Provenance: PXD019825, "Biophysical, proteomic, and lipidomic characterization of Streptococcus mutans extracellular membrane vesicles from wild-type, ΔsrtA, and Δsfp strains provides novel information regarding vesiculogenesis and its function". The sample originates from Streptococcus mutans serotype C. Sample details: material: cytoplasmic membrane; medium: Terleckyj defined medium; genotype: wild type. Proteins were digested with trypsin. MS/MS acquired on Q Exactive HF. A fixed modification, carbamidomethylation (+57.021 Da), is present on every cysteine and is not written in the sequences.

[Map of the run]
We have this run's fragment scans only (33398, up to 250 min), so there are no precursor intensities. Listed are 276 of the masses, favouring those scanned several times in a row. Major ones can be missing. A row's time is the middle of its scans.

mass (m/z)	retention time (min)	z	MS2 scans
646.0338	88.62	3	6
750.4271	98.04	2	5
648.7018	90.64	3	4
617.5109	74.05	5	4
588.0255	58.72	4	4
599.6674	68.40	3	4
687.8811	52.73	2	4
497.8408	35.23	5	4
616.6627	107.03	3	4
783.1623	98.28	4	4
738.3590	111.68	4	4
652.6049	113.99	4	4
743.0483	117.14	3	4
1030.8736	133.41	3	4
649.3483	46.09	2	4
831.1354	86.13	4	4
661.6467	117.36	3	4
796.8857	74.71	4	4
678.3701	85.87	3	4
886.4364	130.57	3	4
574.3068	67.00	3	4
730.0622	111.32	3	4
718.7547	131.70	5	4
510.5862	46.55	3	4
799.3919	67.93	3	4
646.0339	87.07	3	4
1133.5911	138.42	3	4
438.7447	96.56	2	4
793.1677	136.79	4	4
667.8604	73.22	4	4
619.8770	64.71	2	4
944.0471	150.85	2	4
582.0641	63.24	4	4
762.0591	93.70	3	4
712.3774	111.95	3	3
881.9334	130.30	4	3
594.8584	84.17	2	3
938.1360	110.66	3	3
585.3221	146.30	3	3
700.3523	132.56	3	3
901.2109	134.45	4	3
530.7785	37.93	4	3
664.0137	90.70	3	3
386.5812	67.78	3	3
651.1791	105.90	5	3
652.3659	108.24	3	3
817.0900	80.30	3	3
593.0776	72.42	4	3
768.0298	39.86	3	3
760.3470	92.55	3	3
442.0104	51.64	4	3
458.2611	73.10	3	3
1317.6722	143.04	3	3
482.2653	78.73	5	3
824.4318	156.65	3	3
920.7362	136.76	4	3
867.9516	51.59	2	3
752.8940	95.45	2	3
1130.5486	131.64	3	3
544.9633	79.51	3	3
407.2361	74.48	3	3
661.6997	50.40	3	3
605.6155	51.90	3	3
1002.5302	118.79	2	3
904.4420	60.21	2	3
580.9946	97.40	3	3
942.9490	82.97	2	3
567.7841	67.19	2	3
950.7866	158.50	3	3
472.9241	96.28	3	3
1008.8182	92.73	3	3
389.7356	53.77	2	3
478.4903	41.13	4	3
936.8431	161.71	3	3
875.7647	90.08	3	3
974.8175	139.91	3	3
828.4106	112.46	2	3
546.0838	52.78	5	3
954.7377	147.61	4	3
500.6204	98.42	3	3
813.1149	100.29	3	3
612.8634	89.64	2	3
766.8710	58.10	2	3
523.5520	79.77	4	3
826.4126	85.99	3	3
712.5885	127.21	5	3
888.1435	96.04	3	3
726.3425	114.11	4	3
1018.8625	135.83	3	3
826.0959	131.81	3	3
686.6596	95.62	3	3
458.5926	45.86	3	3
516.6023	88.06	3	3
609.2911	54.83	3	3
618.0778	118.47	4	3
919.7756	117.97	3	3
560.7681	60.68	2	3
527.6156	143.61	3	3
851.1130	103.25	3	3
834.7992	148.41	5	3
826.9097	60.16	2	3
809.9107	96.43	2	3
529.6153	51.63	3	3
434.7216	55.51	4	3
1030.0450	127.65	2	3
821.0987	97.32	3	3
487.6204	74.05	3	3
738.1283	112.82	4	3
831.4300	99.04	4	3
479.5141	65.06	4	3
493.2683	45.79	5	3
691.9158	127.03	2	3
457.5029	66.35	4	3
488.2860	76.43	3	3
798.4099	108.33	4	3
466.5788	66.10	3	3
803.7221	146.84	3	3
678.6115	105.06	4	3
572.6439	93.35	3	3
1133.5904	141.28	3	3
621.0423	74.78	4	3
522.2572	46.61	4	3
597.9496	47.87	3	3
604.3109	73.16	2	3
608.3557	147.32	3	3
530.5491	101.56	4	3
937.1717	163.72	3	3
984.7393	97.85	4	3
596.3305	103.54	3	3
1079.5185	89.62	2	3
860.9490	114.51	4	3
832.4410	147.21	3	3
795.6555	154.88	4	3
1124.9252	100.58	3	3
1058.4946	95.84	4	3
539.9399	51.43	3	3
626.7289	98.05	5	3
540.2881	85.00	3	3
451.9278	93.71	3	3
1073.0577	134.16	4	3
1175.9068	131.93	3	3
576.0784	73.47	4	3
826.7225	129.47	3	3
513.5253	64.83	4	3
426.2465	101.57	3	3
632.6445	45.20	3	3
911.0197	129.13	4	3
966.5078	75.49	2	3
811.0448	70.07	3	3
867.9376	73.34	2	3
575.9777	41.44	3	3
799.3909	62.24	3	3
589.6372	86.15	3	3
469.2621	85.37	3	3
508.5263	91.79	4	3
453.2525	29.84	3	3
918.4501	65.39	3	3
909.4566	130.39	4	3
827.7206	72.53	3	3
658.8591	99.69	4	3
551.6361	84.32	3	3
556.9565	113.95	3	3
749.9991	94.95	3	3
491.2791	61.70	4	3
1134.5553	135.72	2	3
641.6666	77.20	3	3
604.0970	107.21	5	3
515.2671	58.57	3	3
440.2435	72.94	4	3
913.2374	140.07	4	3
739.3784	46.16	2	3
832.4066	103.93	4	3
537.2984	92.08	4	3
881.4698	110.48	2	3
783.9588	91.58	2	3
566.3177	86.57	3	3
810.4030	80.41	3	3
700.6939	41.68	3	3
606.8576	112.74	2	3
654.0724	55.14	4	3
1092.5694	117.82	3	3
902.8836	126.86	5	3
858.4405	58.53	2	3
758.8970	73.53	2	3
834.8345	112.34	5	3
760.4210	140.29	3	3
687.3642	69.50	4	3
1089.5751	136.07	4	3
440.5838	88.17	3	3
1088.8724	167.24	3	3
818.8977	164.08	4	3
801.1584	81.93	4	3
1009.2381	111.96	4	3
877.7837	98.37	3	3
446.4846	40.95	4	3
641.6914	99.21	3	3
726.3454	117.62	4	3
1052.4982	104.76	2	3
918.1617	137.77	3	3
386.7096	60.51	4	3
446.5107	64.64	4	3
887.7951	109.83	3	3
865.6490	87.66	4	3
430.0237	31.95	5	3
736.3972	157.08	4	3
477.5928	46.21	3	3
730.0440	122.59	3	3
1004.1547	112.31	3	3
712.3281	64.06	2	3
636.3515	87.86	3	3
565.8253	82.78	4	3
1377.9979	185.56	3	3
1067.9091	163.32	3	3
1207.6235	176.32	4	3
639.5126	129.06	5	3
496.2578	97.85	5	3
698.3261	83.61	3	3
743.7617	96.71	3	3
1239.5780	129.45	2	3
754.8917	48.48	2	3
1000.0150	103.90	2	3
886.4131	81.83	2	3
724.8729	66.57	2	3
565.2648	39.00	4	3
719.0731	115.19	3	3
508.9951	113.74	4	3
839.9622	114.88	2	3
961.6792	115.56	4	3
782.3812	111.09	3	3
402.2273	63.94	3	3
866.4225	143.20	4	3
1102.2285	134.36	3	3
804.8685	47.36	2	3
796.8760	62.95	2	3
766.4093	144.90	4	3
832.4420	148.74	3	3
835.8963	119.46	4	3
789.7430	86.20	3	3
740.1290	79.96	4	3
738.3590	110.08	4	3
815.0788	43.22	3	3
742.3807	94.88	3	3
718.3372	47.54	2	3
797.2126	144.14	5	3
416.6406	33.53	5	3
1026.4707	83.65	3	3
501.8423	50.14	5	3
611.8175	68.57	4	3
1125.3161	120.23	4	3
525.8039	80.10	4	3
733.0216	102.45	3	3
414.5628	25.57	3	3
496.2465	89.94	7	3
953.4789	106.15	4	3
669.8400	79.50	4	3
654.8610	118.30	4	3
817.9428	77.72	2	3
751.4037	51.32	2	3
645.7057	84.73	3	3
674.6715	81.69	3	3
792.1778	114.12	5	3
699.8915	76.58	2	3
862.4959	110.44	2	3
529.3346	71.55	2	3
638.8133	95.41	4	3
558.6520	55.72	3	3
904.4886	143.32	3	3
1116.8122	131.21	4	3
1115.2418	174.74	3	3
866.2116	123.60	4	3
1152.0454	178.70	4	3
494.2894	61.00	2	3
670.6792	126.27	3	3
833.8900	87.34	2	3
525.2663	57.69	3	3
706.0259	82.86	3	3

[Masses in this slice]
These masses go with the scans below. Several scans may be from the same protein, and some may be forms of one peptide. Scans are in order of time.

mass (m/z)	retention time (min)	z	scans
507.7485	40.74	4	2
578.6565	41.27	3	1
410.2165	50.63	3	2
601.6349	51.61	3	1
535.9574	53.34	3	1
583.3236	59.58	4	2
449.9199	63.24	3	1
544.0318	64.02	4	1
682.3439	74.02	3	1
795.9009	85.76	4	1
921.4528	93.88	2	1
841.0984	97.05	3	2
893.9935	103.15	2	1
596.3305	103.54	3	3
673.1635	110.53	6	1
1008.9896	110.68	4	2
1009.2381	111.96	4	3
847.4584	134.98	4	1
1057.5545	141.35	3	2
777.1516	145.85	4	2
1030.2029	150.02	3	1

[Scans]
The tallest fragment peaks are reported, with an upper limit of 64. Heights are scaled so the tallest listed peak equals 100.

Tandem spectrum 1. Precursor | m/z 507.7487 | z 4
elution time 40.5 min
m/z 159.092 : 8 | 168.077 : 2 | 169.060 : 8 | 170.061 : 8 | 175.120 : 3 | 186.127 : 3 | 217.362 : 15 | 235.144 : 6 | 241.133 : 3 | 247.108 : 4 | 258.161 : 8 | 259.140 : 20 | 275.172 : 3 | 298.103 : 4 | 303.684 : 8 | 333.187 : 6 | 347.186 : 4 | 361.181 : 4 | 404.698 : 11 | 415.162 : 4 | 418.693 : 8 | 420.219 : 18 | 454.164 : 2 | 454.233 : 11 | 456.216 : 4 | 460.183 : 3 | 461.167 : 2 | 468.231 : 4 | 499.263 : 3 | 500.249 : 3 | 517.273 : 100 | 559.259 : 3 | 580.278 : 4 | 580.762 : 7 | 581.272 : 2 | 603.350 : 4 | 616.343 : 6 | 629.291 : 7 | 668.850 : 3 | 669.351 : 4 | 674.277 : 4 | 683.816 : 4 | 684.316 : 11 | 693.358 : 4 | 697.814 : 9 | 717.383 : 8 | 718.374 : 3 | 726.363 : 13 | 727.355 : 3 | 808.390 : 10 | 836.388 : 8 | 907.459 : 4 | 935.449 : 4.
Interpretation: QGEYVDLCRGPHVPSTGR
Match confidence: fairly high, 90%
From: Threonine--tRNA ligase (thrS, Q8DT12)
Peaks accounted for: 168.077 -> b2-18 | 169.060 -> b2-17 | 175.120 -> y1 | 259.140 -> y5^2+ | 298.103 -> b3-17 | 333.187 -> y3 | 420.219 -> y4 | 454.233 -> y9^2+ | 460.183 -> b4-18 | 461.167 -> b4-17 | 499.263 -> y5-18 | 500.249 -> y5-17 | 517.273 -> y5 | 559.259 -> b5-18 | 580.762 -> b10-18^2+ | 616.343 -> y6 | 629.291 -> b11-18^2+ | 668.850 -> y12^2+ | 669.351 -> y12^2+ isotope | 674.277 -> b6-18 | 697.814 -> b12-18^2+ | 726.363 -> y13^2+ | 907.459 -> y9

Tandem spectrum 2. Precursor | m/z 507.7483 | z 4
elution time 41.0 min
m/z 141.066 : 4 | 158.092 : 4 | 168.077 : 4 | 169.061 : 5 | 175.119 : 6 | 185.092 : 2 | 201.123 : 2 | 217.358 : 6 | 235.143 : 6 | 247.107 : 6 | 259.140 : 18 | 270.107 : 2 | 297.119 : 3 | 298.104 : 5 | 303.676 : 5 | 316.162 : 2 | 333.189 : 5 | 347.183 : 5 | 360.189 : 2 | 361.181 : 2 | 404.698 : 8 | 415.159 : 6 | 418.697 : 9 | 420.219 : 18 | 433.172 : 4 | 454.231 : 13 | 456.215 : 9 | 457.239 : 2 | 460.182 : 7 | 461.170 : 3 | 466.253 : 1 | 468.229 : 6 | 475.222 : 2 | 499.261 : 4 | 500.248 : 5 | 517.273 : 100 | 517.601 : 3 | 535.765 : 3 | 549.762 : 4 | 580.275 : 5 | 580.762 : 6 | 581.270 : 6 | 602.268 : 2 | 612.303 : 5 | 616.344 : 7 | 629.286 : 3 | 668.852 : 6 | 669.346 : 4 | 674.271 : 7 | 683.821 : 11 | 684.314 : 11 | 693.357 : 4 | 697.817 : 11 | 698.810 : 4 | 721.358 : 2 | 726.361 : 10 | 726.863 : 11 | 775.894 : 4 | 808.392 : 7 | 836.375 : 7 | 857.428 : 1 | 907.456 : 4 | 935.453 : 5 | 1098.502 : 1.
The same precursor as scan 1. The peaks in common include that scan's y1, y3, y4, y5, y5^2+, y6, y12^2+ and y13^2+.
Interpretation: QGEYVDLCRGPHVPSTGR
Match confidence: high, 99%
From: Threonine--tRNA ligase (thrS, Q8DT12)
Peaks accounted for: 158.092 -> a2 | 168.077 -> b2-18 | 169.061 -> b2-17 | 175.119 -> y1 | 185.092 -> int. PS | 259.140 -> y5^2+ | 297.119 -> b3-18 | 298.104 -> b3-17 | 316.162 -> y3-17 | 333.189 -> y3 | 420.219 -> y4 | 460.182 -> b4-18 | 461.170 -> b4-17 | 499.261 -> y5-18 | 500.248 -> y5-17 | 517.273 -> y5 | 517.601 -> y14^3+ | 580.762 -> b10-18^2+ | 612.303 -> y11^2+ | 616.344 -> y6 | 629.286 -> b11-18^2+ | 668.852 -> y12^2+ | 674.271 -> b6-18 | 697.817 -> b12-18^2+ | 726.361 -> y13^2+ | 726.863 -> y13^2+ isotope | 775.894 -> y14^2+ | 857.428 -> y15^2+

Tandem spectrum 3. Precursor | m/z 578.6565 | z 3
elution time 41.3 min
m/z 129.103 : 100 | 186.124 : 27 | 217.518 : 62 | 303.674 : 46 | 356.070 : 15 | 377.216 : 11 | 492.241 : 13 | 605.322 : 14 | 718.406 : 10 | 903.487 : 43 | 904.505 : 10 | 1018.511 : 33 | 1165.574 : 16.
Interpretation: KALAGKFN(+0.98)GQLIDTTR
Match confidence: fairly high, 90%
From: Threonine--tRNA ligase (thrS, Q8DT12)
Peaks accounted for: 377.216 -> y3 | 492.241 -> y4 | 605.322 -> y5 | 718.406 -> y6 | 903.487 -> y8 | 1018.511 -> y9 | 1165.574 -> y10

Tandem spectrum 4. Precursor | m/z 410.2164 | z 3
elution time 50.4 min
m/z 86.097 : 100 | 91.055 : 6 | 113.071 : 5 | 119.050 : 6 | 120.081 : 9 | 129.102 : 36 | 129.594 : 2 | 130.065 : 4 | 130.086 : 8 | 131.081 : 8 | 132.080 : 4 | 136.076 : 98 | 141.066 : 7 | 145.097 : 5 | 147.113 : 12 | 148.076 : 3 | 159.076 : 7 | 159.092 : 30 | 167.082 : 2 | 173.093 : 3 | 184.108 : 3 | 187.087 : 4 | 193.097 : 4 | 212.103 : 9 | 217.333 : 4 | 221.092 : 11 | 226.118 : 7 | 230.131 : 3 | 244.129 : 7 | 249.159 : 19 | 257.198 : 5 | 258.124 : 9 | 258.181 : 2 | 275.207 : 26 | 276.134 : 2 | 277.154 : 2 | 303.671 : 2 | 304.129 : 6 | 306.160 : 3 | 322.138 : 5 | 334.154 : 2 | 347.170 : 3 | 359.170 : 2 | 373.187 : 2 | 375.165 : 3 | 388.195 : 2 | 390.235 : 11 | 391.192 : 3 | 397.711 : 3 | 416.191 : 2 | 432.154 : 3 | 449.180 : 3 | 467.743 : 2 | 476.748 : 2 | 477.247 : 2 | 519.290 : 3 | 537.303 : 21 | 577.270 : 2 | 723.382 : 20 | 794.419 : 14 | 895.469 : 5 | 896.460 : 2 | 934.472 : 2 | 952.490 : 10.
Interpretation: IYGTAWFDKK
Match confidence: high, 99%
From: Threonine--tRNA ligase (thrS, Q8DT12)
Peaks accounted for: 86.097 -> immonium L/I | 120.081 -> immonium F | 129.102 -> y1-18 | 129.594 -> y2-17^2+ | 130.086 -> y1-17 | 131.081 -> int. GT-28 | 136.076 -> immonium Y | 141.066 -> int. GT-18 | 145.097 -> int. TA-28 | 147.113 -> y1 | 159.076 -> int. GT | 159.092 -> immonium W | 173.093 -> int. TA | 193.097 -> int. YG-28 | 221.092 -> int. YG | 244.129 -> int. DK | 249.159 -> a2 | 257.198 -> y2-18 | 258.124 -> int. AW | 258.181 -> y2-17 | 275.207 -> y2 | 277.154 -> b2 | 304.129 -> int. YGT-18 | 306.160 -> int. WF-28 | 322.138 -> int. YGT | 334.154 -> int. WF | 359.170 -> int. TAW | 390.235 -> y3 | 397.711 -> y6^2+ | 416.191 -> int. GTAW | 449.180 -> int. WFD | 467.743 -> y8-18^2+ | 476.748 -> y8^2+ | 477.247 -> y8^2+ isotope | 519.290 -> y4-18 | 537.303 -> y4 | 723.382 -> y5 | 794.419 -> y6 | 895.469 -> y7 | 934.472 -> y8-18 | 952.490 -> y8

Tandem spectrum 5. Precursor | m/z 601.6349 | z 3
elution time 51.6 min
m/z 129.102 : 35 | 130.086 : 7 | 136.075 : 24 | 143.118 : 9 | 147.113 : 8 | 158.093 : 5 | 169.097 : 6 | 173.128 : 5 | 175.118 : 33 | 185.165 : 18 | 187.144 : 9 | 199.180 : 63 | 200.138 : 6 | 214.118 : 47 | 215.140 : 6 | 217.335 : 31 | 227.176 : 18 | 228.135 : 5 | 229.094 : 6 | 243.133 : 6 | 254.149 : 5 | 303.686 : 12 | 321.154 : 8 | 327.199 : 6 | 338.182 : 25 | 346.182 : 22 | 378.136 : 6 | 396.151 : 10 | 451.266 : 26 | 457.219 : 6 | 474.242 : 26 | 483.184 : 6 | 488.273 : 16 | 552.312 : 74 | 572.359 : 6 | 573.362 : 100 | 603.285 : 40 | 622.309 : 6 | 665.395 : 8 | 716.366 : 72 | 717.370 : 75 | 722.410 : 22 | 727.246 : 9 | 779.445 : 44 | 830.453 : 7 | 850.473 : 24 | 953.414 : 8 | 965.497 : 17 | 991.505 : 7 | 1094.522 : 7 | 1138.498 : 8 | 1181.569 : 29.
Interpretation: LIEEHSEDAGGLTIYR
Match confidence: high, 99%
From: Threonine--tRNA ligase (thrS, Q8DT12)
Peaks accounted for: 136.075 -> immonium Y | 158.093 -> y1-17 | 175.118 -> y1 | 187.144 -> int. LT-28 | 199.180 -> a2 | 215.140 -> int. LT | 227.176 -> b2 | 228.135 -> int. GGL | 243.133 -> int. IE | 321.154 -> y2-17 | 338.182 -> y2 | 378.136 -> int. EEH-18 | 396.151 -> int. EEH | 451.266 -> y3 | 474.242 -> y9-18^2+ | 483.184 -> int. EEHS | 552.312 -> y4 | 622.309 -> b5 | 665.395 -> y5 | 722.410 -> y6 | 779.445 -> y7 | 850.473 -> y8 | 953.414 -> b8 | 965.497 -> y9 | 1138.498 -> b11 | 1181.569 -> y11

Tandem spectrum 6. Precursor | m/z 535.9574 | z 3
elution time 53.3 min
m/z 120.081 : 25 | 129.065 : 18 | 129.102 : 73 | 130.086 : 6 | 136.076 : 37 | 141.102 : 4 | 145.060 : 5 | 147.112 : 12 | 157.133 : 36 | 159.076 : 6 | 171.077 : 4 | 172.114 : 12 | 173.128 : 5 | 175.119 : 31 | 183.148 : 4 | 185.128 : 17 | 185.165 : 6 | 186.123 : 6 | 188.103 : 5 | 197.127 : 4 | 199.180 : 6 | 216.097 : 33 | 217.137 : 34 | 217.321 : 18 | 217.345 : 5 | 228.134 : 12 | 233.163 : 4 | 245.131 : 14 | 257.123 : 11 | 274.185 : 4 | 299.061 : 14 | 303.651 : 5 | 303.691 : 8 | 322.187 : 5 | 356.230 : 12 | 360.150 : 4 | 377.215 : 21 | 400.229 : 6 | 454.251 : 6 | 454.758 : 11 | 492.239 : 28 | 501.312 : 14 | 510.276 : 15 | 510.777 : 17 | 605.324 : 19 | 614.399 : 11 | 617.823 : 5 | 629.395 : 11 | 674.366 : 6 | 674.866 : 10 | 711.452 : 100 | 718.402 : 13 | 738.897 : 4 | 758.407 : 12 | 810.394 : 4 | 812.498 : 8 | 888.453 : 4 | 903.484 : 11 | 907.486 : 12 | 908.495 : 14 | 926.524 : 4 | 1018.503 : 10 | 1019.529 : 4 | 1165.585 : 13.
Against scan 3, the neutral mass is about 128.10 Da lighter. Recurring here: that scan's y3, y4, y5, y6, y8, y9 and y10.
Interpretation: ALAGKFN(+0.98)GQLIDTTR
Match confidence: high, 98%
From: Threonine--tRNA ligase (thrS, Q8DT12)
Peaks accounted for: 120.081 -> immonium F | 157.133 -> a2 | 175.119 -> y1 | 185.128 -> b2 | 377.215 -> y3 | 492.239 -> y4 | 605.324 -> y5 | 718.402 -> y6 | 888.453 -> b9 | 903.484 -> y8 | 1018.503 -> y9 | 1165.585 -> y10

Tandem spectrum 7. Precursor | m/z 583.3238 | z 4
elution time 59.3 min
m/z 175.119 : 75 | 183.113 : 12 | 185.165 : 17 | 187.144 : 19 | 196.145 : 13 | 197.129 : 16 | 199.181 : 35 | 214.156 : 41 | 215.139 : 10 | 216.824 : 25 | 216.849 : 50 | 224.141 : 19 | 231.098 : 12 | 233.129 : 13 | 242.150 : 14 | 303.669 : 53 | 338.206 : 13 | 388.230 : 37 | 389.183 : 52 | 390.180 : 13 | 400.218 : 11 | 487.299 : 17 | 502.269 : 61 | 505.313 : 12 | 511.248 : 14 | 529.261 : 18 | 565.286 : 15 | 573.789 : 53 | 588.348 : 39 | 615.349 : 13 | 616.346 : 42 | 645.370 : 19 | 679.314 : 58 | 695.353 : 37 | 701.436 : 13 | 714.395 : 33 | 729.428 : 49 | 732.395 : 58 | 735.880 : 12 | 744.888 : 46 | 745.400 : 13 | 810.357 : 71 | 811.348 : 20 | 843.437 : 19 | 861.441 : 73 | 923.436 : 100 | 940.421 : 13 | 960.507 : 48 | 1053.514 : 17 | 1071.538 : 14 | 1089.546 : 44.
Interpretation: KVPYQLIVGDKEVESGTVNVR
Match confidence: high, 99%
From: a variant or close relative of Threonine--tRNA ligase (thrS, Q8DT12)
Peaks accounted for: 175.119 -> y1 | 197.129 -> int. VP | 214.156 -> int. QL-28 | 242.150 -> int. QL | 388.230 -> y3 | 389.183 -> int. PYQ | 400.218 -> int. VGDK | 487.299 -> y4 | 502.269 -> y18^4+ | 588.348 -> y5 | 615.349 -> int. PYQLI | 616.346 -> b5 | 645.370 -> y6 | 695.353 -> y13^2+ | 701.436 -> a6 | 714.395 -> y7-18 | 729.428 -> b6 | 732.395 -> y7 | 735.880 -> y14-18^2+ | 744.888 -> y14^2+ | 843.437 -> y8-18 | 861.441 -> y8 | 960.507 -> y9 | 1071.538 -> y10-18 | 1089.546 -> y10

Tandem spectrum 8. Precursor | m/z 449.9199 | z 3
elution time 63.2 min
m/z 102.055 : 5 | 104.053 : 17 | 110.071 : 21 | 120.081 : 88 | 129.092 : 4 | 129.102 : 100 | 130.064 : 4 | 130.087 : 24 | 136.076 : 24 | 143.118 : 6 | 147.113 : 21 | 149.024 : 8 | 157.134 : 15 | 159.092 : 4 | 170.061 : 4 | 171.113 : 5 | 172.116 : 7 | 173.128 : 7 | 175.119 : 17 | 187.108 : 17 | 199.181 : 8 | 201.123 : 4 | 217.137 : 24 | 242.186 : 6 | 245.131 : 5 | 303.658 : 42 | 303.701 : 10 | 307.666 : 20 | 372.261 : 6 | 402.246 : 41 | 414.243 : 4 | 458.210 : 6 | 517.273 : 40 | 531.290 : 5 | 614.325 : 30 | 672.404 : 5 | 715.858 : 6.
Interpretation: MIKITFPDGAVR
Match confidence: fairly high, 90%
From: Threonine--tRNA ligase (thrS, Q8DT12)
Peaks accounted for: 104.053 -> immonium M | 120.081 -> immonium F | 143.118 -> int. AV-28 | 171.113 -> int. AV | 175.119 -> y1 | 217.137 -> a2 | 242.186 -> int. IK | 245.131 -> b2 | 307.666 -> y6^2+ | 402.246 -> y4 | 517.273 -> y5 | 614.325 -> y6

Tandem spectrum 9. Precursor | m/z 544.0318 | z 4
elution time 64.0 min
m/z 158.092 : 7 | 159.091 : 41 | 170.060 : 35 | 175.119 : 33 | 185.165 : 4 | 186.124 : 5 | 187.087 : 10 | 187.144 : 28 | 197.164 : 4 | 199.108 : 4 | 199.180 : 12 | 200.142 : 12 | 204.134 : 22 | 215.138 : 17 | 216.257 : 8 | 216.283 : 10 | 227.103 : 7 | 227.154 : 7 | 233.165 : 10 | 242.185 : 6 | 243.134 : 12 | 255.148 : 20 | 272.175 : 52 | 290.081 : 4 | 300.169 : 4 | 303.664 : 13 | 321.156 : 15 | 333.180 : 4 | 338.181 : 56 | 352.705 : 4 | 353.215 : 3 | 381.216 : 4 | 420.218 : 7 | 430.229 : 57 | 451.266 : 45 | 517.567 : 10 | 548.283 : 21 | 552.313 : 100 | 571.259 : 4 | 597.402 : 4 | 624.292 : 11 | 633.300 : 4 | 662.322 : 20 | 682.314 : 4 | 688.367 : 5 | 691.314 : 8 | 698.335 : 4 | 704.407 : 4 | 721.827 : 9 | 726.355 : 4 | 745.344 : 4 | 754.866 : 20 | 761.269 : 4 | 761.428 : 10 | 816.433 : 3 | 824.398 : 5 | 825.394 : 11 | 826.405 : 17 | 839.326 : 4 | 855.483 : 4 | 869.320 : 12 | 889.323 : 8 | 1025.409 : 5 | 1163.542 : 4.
Compared with scan 5, this peptide measures about 370.22 Da heavier. Recurring here: scan 5's y1, y2, y3 and y4. Moved by the same mass: scan 5's b2 to 597.402 (b5 here).
Interpretation: KLELIEEHSEDAGGLTIYR
Match confidence: high, 99%
From: Threonine--tRNA ligase (thrS, Q8DT12)
Peaks accounted for: 158.092 -> y1-17 | 175.119 -> y1 | 242.185 -> b2 | 321.156 -> y2-17 | 338.181 -> y2 | 352.705 -> y6-18^2+ | 353.215 -> b3-18 | 381.216 -> y7-18^2+ | 451.266 -> y3 | 552.313 -> y4 | 597.402 -> b5 | 662.322 -> b11^2+ | 704.407 -> y6-18 | 726.355 -> b13^2+ | 754.866 -> b14^2+ | 761.428 -> y7-18 | 855.483 -> b7

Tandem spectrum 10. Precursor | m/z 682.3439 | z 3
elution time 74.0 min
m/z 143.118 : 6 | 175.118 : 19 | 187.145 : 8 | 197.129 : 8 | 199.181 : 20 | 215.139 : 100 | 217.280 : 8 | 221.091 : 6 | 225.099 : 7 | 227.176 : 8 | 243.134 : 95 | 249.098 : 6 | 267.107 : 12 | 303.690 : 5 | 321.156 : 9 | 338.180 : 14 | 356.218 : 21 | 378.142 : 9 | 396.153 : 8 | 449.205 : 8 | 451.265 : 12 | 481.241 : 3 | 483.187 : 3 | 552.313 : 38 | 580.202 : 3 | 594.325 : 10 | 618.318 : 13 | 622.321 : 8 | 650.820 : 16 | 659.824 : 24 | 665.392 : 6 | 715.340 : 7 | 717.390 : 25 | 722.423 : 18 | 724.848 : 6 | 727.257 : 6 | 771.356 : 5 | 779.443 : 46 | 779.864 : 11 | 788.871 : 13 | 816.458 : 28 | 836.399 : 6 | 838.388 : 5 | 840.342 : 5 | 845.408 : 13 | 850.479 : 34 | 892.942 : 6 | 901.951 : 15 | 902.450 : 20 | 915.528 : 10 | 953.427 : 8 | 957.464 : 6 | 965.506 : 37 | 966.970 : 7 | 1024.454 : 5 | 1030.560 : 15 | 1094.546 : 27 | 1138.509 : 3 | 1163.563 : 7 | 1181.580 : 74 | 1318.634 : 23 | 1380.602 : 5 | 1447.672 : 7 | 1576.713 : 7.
Relative to scan 9, the neutral mass is about 128.09 Da lighter. Recurring here: that scan's y1, y2, y3 and y4.
Interpretation: LELIEEHSEDAGGLTIYR
Match confidence: high, 99%
From: Threonine--tRNA ligase (thrS, Q8DT12)
Peaks accounted for: 175.118 -> y1 | 199.181 -> int. LI-28 | 215.139 -> a2 | 225.099 -> int. HS | 227.176 -> int. LI | 243.134 -> b2 | 249.098 -> int. EH-18 | 267.107 -> int. EH | 321.156 -> y2-17 | 338.180 -> y2 | 356.218 -> b3 | 378.142 -> int. EEH-18 | 396.153 -> int. EEH | 451.265 -> y3 | 483.187 -> int. EEHS | 552.313 -> y4 | 650.820 -> y12-18^2+ | 659.824 -> y12^2+ | 665.392 -> y5 | 715.340 -> y13-18^2+ | 722.423 -> y6 | 779.443 -> y7 | 779.864 -> y14-18^2+ | 788.871 -> y14^2+ | 836.399 -> y15-18^2+ | 845.408 -> y15^2+ | 850.479 -> y8 | 892.942 -> y16-18^2+ | 901.951 -> y16^2+ | 902.450 -> y16^2+ isotope | 957.464 -> y17-18^2+ | 965.506 -> y9 | 1094.546 -> y10 | 1163.563 -> y11-18 | 1181.580 -> y11 | 1318.634 -> y12 | 1447.672 -> y13 | 1576.713 -> y14

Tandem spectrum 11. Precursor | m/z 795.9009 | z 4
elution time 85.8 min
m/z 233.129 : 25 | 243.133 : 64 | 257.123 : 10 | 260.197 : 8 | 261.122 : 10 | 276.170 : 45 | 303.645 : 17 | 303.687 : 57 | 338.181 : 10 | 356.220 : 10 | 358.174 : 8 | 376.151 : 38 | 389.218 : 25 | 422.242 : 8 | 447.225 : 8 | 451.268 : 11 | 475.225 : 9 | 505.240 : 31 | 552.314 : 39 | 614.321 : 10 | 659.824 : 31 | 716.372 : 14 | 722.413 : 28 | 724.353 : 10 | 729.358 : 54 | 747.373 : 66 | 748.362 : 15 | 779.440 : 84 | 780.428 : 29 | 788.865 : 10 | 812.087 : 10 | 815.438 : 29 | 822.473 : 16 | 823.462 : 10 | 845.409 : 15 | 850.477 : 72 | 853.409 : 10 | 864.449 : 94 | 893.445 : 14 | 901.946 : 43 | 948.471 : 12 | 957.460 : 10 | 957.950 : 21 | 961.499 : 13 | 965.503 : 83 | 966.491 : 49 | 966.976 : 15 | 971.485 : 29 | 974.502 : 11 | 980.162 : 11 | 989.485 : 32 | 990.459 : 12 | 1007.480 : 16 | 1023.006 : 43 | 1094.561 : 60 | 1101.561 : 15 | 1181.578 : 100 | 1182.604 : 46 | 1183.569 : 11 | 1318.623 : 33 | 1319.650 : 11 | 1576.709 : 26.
Interpretation: EIFKNDPYKLELIEEHSEDAGGLTIYR with an M+1 precursor
Match confidence: fairly high, 90%
From: Threonine--tRNA ligase (thrS, Q8DT12)
Peaks accounted for: 233.129 -> int. PY-28 | 243.133 -> b2 | 261.122 -> int. PY | 276.170 -> int. FK | 338.181 -> y2 | 356.220 -> int. LEL | 358.174 -> int. KND | 376.151 -> int. DPY | 389.218 -> int. PYK | 451.268 -> y3 | 505.240 -> int. FKND | 552.314 -> y4 | 614.321 -> b5-18 | 659.824 -> y12^2+ | 722.413 -> y6 | 724.353 -> y13^2+ | 729.358 -> b6-18 | 747.373 -> b6 | 779.440 -> y7 | 788.865 -> y14^2+ | 845.409 -> y15^2+ | 850.477 -> y8 | 893.445 -> y16-17^2+ | 901.946 -> y16^2+ | 948.471 -> y9-17 | 957.460 -> y17-18^2+ | 957.950 -> y17-17^2+ | 965.503 -> y9 | 989.485 -> b8-18 | 990.459 -> b8-17 | 1007.480 -> b8 | 1023.006 -> y18^2+ | 1094.561 -> y10 | 1181.578 -> y11 | 1318.623 -> y12 | 1576.709 -> y14

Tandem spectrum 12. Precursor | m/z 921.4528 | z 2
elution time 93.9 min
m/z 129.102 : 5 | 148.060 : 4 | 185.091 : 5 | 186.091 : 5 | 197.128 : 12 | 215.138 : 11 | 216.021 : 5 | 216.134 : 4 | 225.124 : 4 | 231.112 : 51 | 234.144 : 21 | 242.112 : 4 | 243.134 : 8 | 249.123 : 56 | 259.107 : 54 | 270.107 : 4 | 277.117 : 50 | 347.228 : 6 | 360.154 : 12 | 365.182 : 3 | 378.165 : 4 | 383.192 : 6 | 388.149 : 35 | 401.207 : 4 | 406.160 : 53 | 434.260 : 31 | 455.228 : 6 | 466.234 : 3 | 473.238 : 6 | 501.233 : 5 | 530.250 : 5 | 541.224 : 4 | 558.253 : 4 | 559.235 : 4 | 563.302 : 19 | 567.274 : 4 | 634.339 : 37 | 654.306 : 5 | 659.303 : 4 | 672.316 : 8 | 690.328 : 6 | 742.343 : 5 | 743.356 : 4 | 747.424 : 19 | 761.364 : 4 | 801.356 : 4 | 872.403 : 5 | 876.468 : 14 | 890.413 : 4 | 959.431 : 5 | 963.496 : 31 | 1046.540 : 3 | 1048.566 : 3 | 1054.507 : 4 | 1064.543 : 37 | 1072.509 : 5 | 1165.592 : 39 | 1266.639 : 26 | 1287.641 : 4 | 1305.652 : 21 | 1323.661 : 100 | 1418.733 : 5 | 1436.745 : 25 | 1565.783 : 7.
Interpretation: EFEIGTTTSEIAESISK
Match confidence: high, 99%
From: Threonine--tRNA ligase (thrS, Q8DT12)
Peaks accounted for: 129.102 -> y1-18 | 215.138 -> int. EI-28 | 216.134 -> y2-18 | 225.124 -> int. EI-18 | 234.144 -> y2 | 243.134 -> int. EI | 249.123 -> a2 | 259.107 -> b2-18 | 277.117 -> b2 | 347.228 -> y3 | 378.165 -> a3 | 388.149 -> b3-18 | 406.160 -> b3 | 434.260 -> y4 | 501.233 -> b4-18 | 558.253 -> b5-18 | 563.302 -> y5 | 634.339 -> y6 | 659.303 -> b6-18 | 747.424 -> y7 | 876.468 -> y8 | 963.496 -> y9 | 1046.540 -> y10-18 | 1064.543 -> y10 | 1165.592 -> y11 | 1266.639 -> y12 | 1305.652 -> y13-18 | 1323.661 -> y13 | 1418.733 -> y14-18 | 1436.745 -> y14 | 1565.783 -> y15

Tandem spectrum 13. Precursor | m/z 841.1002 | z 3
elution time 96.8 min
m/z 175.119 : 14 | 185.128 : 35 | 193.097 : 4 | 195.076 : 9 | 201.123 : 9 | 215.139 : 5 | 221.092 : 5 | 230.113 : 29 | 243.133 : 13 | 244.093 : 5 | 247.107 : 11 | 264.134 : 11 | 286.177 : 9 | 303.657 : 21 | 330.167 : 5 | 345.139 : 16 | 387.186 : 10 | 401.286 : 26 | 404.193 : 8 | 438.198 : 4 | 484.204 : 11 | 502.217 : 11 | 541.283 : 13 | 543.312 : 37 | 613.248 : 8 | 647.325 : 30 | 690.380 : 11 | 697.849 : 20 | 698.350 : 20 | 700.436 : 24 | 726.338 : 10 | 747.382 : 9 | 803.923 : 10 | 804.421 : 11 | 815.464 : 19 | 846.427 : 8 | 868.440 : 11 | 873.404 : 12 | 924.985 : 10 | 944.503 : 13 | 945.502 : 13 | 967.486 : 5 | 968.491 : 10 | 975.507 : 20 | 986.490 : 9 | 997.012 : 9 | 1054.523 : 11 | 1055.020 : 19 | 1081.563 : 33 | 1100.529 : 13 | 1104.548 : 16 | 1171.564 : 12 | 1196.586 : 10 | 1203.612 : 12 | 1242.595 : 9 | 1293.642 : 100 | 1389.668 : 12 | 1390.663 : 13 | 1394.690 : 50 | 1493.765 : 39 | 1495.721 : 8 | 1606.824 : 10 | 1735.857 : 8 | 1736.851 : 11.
Interpretation: AITQDGSIEIVTPDHEDALDILR
Match confidence: high, 99%
From: Threonine--tRNA ligase (thrS, Q8DT12)
Peaks accounted for: 175.119 -> y1 | 185.128 -> b2 | 201.123 -> int. SI | 215.139 -> int. IT | 230.113 -> int. TQ | 243.133 -> int. IE | 244.093 -> int. QD | 286.177 -> b3 | 330.167 -> int. SIE | 345.139 -> int. TQD | 387.186 -> int. GSIE | 401.286 -> y3 | 541.283 -> y9^2+ | 647.325 -> y11^2+ | 697.849 -> y12^2+ | 698.350 -> y12^2+ isotope | 700.436 -> y6 | 747.382 -> y13^2+ | 803.923 -> y14^2+ | 804.421 -> y14^2+ isotope | 815.464 -> y7 | 868.440 -> y15^2+ | 924.985 -> y16^2+ | 944.503 -> y8 | 945.502 -> y8 isotope | 968.491 -> y17^2+ | 997.012 -> y18^2+ | 1054.523 -> y19^2+ | 1055.020 -> y19^2+ isotope | 1081.563 -> y9 | 1196.586 -> y10 | 1293.642 -> y11 | 1394.690 -> y12 | 1493.765 -> y13 | 1606.824 -> y14
Likely co-fragmented peptide: GYAGMVEGDIFPLDAK/2 at m/z 841.91, with 221.092 -> b2 | 543.312 -> y5 | 690.380 -> y6 | 975.507 -> y9 | 1104.548 -> y10

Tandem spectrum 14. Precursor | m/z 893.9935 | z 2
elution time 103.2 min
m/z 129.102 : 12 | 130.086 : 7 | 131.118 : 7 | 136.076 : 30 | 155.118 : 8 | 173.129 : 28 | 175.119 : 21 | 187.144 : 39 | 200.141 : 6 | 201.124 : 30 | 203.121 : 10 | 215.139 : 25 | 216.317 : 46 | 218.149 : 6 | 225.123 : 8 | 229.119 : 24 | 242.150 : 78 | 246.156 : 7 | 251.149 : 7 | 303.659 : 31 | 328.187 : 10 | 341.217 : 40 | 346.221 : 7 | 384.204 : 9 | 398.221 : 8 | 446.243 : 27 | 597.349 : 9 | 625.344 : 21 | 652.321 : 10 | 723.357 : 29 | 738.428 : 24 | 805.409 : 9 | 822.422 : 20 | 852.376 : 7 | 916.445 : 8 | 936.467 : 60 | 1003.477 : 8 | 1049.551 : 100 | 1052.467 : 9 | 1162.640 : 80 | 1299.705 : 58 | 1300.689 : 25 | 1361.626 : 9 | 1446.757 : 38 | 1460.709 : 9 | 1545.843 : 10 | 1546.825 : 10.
Interpretation: IQVFHLLNVAGAYWR
Match confidence: high, 99%
From: Threonine--tRNA ligase (thrS, Q8DT12)
Peaks accounted for: 136.076 -> immonium Y | 175.119 -> y1 | 225.123 -> b2-17 | 242.150 -> b2 | 251.149 -> int. HL | 341.217 -> b3 | 384.204 -> int. VFH | 398.221 -> int. FHL | 597.349 -> a5 | 625.344 -> b5 | 652.321 -> y5 | 723.357 -> y6 | 738.428 -> b6 | 822.422 -> y7 | 936.467 -> y8 | 1049.551 -> y9 | 1162.640 -> y10 | 1299.705 -> y11 | 1446.757 -> y12 | 1545.843 -> y13
Likely co-fragmented peptide: DIVVTAWSPHWMFAK/2 at m/z 894.45, with 218.149 -> y2 | 229.119 -> b2 | 328.187 -> b3 | 916.445 -> y7 | 1003.477 -> y8 | 1460.709 -> y12

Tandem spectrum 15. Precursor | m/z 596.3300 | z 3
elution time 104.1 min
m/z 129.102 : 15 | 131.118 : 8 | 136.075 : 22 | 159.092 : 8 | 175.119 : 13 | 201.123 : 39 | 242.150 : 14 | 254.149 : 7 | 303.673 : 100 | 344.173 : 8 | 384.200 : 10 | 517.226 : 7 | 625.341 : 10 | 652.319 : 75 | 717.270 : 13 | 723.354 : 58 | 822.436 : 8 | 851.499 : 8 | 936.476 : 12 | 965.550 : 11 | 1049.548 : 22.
Same neutral mass as scan 14, at another charge. The peaks in common include scan 14's b2, b5, y1, y5, y6, y7, y8 and y9.
Interpretation: IQVFHLLNVAGAYWR
Match confidence: high, 99%
From: Threonine--tRNA ligase (thrS, Q8DT12)
Peaks accounted for: 136.075 -> immonium Y | 159.092 -> immonium W | 175.119 -> y1 | 242.150 -> b2 | 344.173 -> y2-17 | 384.200 -> int. VFH | 625.341 -> b5 | 652.319 -> y5 | 723.354 -> y6 | 822.436 -> y7 | 851.499 -> b7 | 936.476 -> y8 | 965.550 -> b8 | 1049.548 -> y9

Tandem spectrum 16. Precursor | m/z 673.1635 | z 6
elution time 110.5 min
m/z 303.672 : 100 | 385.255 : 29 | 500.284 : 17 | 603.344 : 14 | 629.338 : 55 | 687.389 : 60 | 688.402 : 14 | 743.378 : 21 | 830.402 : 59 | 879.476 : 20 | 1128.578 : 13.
Interpretation: RLFPDIHLGVGPAIQDGFYYDTDNEAGQISNEDLPR with an M+1 precursor
Match confidence: fairly high, 85%
Other candidates: none of these (very low, 15%)
From: Threonine--tRNA ligase (thrS, Q8DT12)
Peaks accounted for: 385.255 -> y3 | 500.284 -> y4 | 603.344 -> b11^2+ | 629.338 -> b5 | 687.389 -> b13^2+ | 743.378 -> y6 | 830.402 -> y7 | 879.476 -> b7 | 1128.578 -> y10

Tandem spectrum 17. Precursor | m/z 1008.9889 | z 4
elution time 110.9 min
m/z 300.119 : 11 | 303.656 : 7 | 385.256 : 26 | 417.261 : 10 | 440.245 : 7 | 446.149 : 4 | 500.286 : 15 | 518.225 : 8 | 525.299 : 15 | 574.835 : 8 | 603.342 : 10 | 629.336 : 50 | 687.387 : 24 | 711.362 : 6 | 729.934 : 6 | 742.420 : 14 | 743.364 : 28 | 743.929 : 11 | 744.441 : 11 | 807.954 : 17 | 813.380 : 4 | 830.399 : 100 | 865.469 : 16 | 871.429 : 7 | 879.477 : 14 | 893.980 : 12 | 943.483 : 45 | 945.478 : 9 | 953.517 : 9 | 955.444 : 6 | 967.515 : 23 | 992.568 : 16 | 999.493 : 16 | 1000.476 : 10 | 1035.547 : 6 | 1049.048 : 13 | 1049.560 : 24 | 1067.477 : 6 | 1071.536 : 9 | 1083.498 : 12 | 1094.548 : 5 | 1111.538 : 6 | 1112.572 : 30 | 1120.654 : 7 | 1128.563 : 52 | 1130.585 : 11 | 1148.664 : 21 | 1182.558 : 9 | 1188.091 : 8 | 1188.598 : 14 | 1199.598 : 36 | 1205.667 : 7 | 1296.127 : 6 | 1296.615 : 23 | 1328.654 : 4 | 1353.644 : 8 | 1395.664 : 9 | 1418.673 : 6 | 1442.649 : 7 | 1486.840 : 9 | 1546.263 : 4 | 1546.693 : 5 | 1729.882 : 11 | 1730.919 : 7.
Interpretation: RLFPDIHLGVGPAIQDGFYYDTDNEAGQISNEDLPR
Match confidence: high, 99%
From: Threonine--tRNA ligase (thrS, Q8DT12)
Peaks accounted for: 385.256 -> y3 | 417.261 -> b3 | 440.245 -> b7^2+ | 446.149 -> int. DTDN | 500.286 -> y4 | 525.299 -> b9^2+ | 574.835 -> b10^2+ | 603.342 -> b11^2+ | 629.336 -> b5 | 687.387 -> b13^2+ | 742.420 -> b6 | 743.364 -> y6 | 743.929 -> b14^2+ | 807.954 -> b15^2+ | 813.380 -> y7-17 | 830.399 -> y7 | 865.469 -> b16^2+ | 879.477 -> b7 | 893.980 -> b17^2+ | 943.483 -> y8 | 967.515 -> b18^2+ | 992.568 -> b8 | 1049.048 -> b19^2+ | 1071.536 -> y9 | 1111.538 -> y10-17 | 1120.654 -> a10 | 1128.563 -> y10 | 1130.585 -> b20^2+ | 1148.664 -> b10 | 1182.558 -> y11-17 | 1188.091 -> b21^2+ | 1188.598 -> b21^2+ isotope | 1199.598 -> y11 | 1205.667 -> b11 | 1296.127 -> b23^2+ | 1328.654 -> y12 | 1486.840 -> b14

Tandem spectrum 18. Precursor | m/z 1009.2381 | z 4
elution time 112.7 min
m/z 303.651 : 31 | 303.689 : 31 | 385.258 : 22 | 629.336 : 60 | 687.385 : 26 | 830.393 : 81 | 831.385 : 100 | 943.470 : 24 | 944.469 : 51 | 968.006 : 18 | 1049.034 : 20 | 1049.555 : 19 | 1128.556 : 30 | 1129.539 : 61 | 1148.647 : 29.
Interpretation: RLFPDIHLGVGPAIQDGFYYDTDNEAGQISNEDLPR with an M+1 precursor
Match confidence: very low, 25%
Other candidates: RLFPDIHLGVGPAIQDGFYYDTDNEAGQISN(+0.98)EDLPR (very low, 15%); RLFPDIHLGVGPAIQ(+0.98)DGFYYDTDNEAGQISNEDLPR (very low, 5%); RLFPDIHLGVGPAIQDGFYYDTDN(+0.98)EAGQISNEDLPR (very low, 5%); none of these (low, 50%)
From: Threonine--tRNA ligase (thrS, Q8DT12), if the peptide is right
Fragments explained for the first candidate: 385.258 -> y3 | 629.336 -> b5 | 687.385 -> b13^2+ | 830.393 -> y7 | 943.470 -> y8 | 944.469 -> y8 isotope | 1049.034 -> b19^2+ | 1128.556 -> y10 | 1148.647 -> b10

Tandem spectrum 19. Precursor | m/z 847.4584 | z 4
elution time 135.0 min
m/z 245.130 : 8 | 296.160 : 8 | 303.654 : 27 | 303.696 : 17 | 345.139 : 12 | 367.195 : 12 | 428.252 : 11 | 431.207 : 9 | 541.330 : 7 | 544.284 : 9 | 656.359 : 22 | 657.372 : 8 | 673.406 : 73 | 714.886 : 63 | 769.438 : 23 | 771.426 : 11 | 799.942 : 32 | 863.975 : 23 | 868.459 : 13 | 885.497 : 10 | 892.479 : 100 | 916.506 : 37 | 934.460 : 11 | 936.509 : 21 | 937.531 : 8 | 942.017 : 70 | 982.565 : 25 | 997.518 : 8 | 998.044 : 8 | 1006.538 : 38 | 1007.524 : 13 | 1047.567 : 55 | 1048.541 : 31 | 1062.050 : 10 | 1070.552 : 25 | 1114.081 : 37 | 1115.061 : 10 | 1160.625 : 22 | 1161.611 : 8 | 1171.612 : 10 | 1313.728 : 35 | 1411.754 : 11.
Interpretation: LGKELDLFMISQEVGQGLPFWLPDGATIRR
Match confidence: fairly high, 90%
From: Threonine--tRNA ligase (thrS, Q8DT12)
Peaks accounted for: 245.130 -> int. MI | 345.139 -> int. SQE | 428.252 -> b4 | 431.207 -> int. PFW | 541.330 -> b5 | 656.359 -> b6 | 657.372 -> y11-18^2+ | 673.406 -> y6 | 714.886 -> y12^2+ | 769.438 -> b7 | 771.426 -> y13^2+ | 799.942 -> y14^2+ | 863.975 -> y15^2+ | 868.459 -> y8-17 | 885.497 -> y8 | 892.479 -> y16^2+ | 916.506 -> b8 | 942.017 -> y17^2+ | 997.518 -> y18-18^2+ | 998.044 -> y18-17^2+ | 1006.538 -> y18^2+ | 1047.567 -> b9 | 1062.050 -> y19-17^2+ | 1070.552 -> y19^2+ | 1114.081 -> y20^2+ | 1160.625 -> b10 | 1161.611 -> y21-18^2+ | 1313.728 -> y11-18 | 1411.754 -> y12-17

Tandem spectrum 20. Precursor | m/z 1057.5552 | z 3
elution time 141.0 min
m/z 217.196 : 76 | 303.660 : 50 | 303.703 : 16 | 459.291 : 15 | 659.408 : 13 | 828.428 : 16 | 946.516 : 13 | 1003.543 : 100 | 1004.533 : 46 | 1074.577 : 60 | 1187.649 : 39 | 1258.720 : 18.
Interpretation: MIKITFPDGAVREFEIGTTTSEIAESISK
Match confidence: low, 45%
Other candidates: VYATYTQEQVDKIVAAMALAGSEASLQLAK with an M+1 precursor (very low, 20%); none of these (very low, 35%)
Different peptides fit this precursor.
From: Threonine--tRNA ligase (thrS, Q8DT12), if the peptide is right
Fragments explained for the first candidate: 946.516 -> b8 | 1003.543 -> b9 | 1074.577 -> b10

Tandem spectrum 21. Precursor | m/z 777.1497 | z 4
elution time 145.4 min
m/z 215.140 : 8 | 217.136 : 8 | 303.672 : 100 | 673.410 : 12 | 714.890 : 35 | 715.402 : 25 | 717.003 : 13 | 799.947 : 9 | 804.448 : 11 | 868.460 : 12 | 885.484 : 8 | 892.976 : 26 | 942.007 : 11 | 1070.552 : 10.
Interpretation: ELDLFM(+15.99)ISQEVGQGLPFWLPDGATIRR with an M+1 precursor
Match confidence: very low, 30%
Other candidates: ELDLFM(+15.99)ISQEVGQ(+0.98)GLPFWLPDGATIRR (very low, 25%); none of these (low, 45%)
Deamidation and a 13C precursor both add about 1 Da.
From: Threonine--tRNA ligase (thrS, Q8DT12), if the peptide is right
Fragments explained for the first candidate: 215.140 -> a2 | 673.410 -> y6 | 714.890 -> y12^2+ | 799.947 -> y14^2+ | 868.460 -> y8-17 | 885.484 -> y8 | 942.007 -> y17^2+ | 1070.552 -> y19^2+

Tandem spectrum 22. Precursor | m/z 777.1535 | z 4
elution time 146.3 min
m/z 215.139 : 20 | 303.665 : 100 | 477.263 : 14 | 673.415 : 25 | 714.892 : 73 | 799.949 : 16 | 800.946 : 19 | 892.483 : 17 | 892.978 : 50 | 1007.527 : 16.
Interpretation: ELDLFM(+15.99)ISQEVGQGLPFWLPDGATIRR with an M+1 precursor
Match confidence: low, 60%
Other candidates: none of these (low, 40%)
From: Threonine--tRNA ligase (thrS, Q8DT12), if the peptide is right
Peaks accounted for: 215.139 -> a2 | 673.415 -> y6 | 714.892 -> y12^2+ | 799.949 -> y14^2+ | 892.483 -> y16^2+ | 892.978 -> y16^2+ isotope

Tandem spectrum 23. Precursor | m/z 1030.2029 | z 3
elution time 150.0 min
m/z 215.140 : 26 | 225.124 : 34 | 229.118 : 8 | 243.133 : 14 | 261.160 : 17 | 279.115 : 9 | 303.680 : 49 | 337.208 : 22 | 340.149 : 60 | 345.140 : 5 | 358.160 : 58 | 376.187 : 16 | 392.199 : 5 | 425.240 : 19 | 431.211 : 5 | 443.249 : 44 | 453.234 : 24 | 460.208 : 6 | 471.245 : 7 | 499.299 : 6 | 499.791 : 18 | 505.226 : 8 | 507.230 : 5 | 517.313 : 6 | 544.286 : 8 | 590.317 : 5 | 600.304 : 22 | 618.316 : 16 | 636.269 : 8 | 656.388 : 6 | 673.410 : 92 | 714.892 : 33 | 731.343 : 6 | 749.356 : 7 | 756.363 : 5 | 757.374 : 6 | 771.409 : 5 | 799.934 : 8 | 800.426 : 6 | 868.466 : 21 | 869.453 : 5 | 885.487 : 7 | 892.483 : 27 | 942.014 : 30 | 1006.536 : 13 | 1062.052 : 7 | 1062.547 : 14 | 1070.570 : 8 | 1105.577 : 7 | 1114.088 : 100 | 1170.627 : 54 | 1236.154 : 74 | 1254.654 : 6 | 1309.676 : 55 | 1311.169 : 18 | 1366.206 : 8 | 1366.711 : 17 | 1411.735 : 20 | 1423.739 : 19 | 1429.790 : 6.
Compared with scan 19, the neutral mass is about 298.22 Da lighter. Shared peaks include scan 19's y8, y12^2+, y14^2+, y16^2+, y17^2+, y18^2+, y19^2+ and y20^2+. Moved by the same mass: scan 19's b9 to 749.356 (b6 here).
Interpretation: ELDLFMISQEVGQGLPFWLPDGATIRR
Match confidence: high, 99%
From: Threonine--tRNA ligase (thrS, Q8DT12)
Peaks accounted for: 215.140 -> a2 | 225.124 -> b2-18 | 229.118 -> int. LD | 243.133 -> b2 | 261.160 -> int. LF | 279.115 -> int. FM | 337.208 -> y6^2+ | 340.149 -> b3-18 | 345.140 -> int. SQE | 358.160 -> b3 | 376.187 -> int. DLF | 392.199 -> int. LFM | 443.249 -> y8^2+ | 453.234 -> b4-18 | 471.245 -> b4 | 499.791 -> y9^2+ | 507.230 -> int. DLFM | 590.317 -> a5 | 600.304 -> b5-18 | 618.316 -> b5 | 656.388 -> y6-17 | 673.410 -> y6 | 714.892 -> y12^2+ | 731.343 -> b6-18 | 749.356 -> b6 | 771.409 -> y7-17 | 799.934 -> y14^2+ | 868.466 -> y8-17 | 885.487 -> y8 | 892.483 -> y16^2+ | 942.014 -> y17^2+ | 1006.536 -> y18^2+ | 1062.052 -> y19-17^2+ | 1062.547 -> y19-17^2+ isotope | 1070.570 -> y19^2+ | 1105.577 -> y20-17^2+ | 1114.088 -> y20^2+ | 1170.627 -> y21^2+ | 1236.154 -> y22^2+ | 1309.676 -> y23^2+ | 1366.206 -> y24^2+ | 1366.711 -> y24^2+ isotope | 1411.735 -> y12-17 | 1423.739 -> y25^2+

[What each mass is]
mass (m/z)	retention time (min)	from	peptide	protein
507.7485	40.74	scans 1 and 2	QGEYVDLCRGPHVPSTGR	thrS
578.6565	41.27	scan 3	KALAGKFN(+0.98)GQLIDTTR	thrS
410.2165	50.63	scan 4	IYGTAWFDKK	thrS
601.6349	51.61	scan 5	LIEEHSEDAGGLTIYR	thrS
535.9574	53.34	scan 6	ALAGKFN(+0.98)GQLIDTTR	thrS
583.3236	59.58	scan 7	KVPYQLIVGDKEVESGTVNVR	a variant or close relative of thrS
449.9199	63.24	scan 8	MIKITFPDGAVR	thrS
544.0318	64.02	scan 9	KLELIEEHSEDAGGLTIYR	thrS
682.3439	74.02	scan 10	LELIEEHSEDAGGLTIYR	thrS
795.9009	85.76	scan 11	EIFKNDPYKLELIEEHSEDAGGLTIYR with an M+1 precursor	thrS
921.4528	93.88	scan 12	EFEIGTTTSEIAESISK	thrS
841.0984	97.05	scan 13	AITQDGSIEIVTPDHEDALDILR	thrS
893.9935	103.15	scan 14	IQVFHLLNVAGAYWR	thrS
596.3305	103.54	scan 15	IQVFHLLNVAGAYWR	thrS
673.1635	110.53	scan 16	RLFPDIHLGVGPAIQDGFYYDTDNEAGQISNEDLPR with an M+1 precursor	thrS
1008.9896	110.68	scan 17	RLFPDIHLGVGPAIQDGFYYDTDNEAGQISNEDLPR	thrS
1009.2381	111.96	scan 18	RLFPDIHLGVGPAIQDGFYYDTDNEAGQISNEDLPR with an M+1 precursor (only a guess)	thrS, if the peptide is right
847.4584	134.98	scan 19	LGKELDLFMISQEVGQGLPFWLPDGATIRR	thrS
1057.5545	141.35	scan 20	MIKITFPDGAVREFEIGTTTSEIAESISK (only a guess)	thrS, if the peptide is right
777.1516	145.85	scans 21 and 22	ELDLFM(+15.99)ISQEVGQGLPFWLPDGATIRR with an M+1 precursor (uncertain)	thrS, if the peptide is right
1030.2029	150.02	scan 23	ELDLFMISQEVGQGLPFWLPDGATIRR	thrS

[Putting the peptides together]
- Scans 1, 2, 3, 4, 5, 6, 7, 8, 9, 10, 11, 12, 13, 14, 15, 16, 17, 19 and 23: 16 peptides of Threonine--tRNA ligase (thrS, Q8DT12) or of its close relatives. Scans 18, 20, 21 and 22 may belong here too.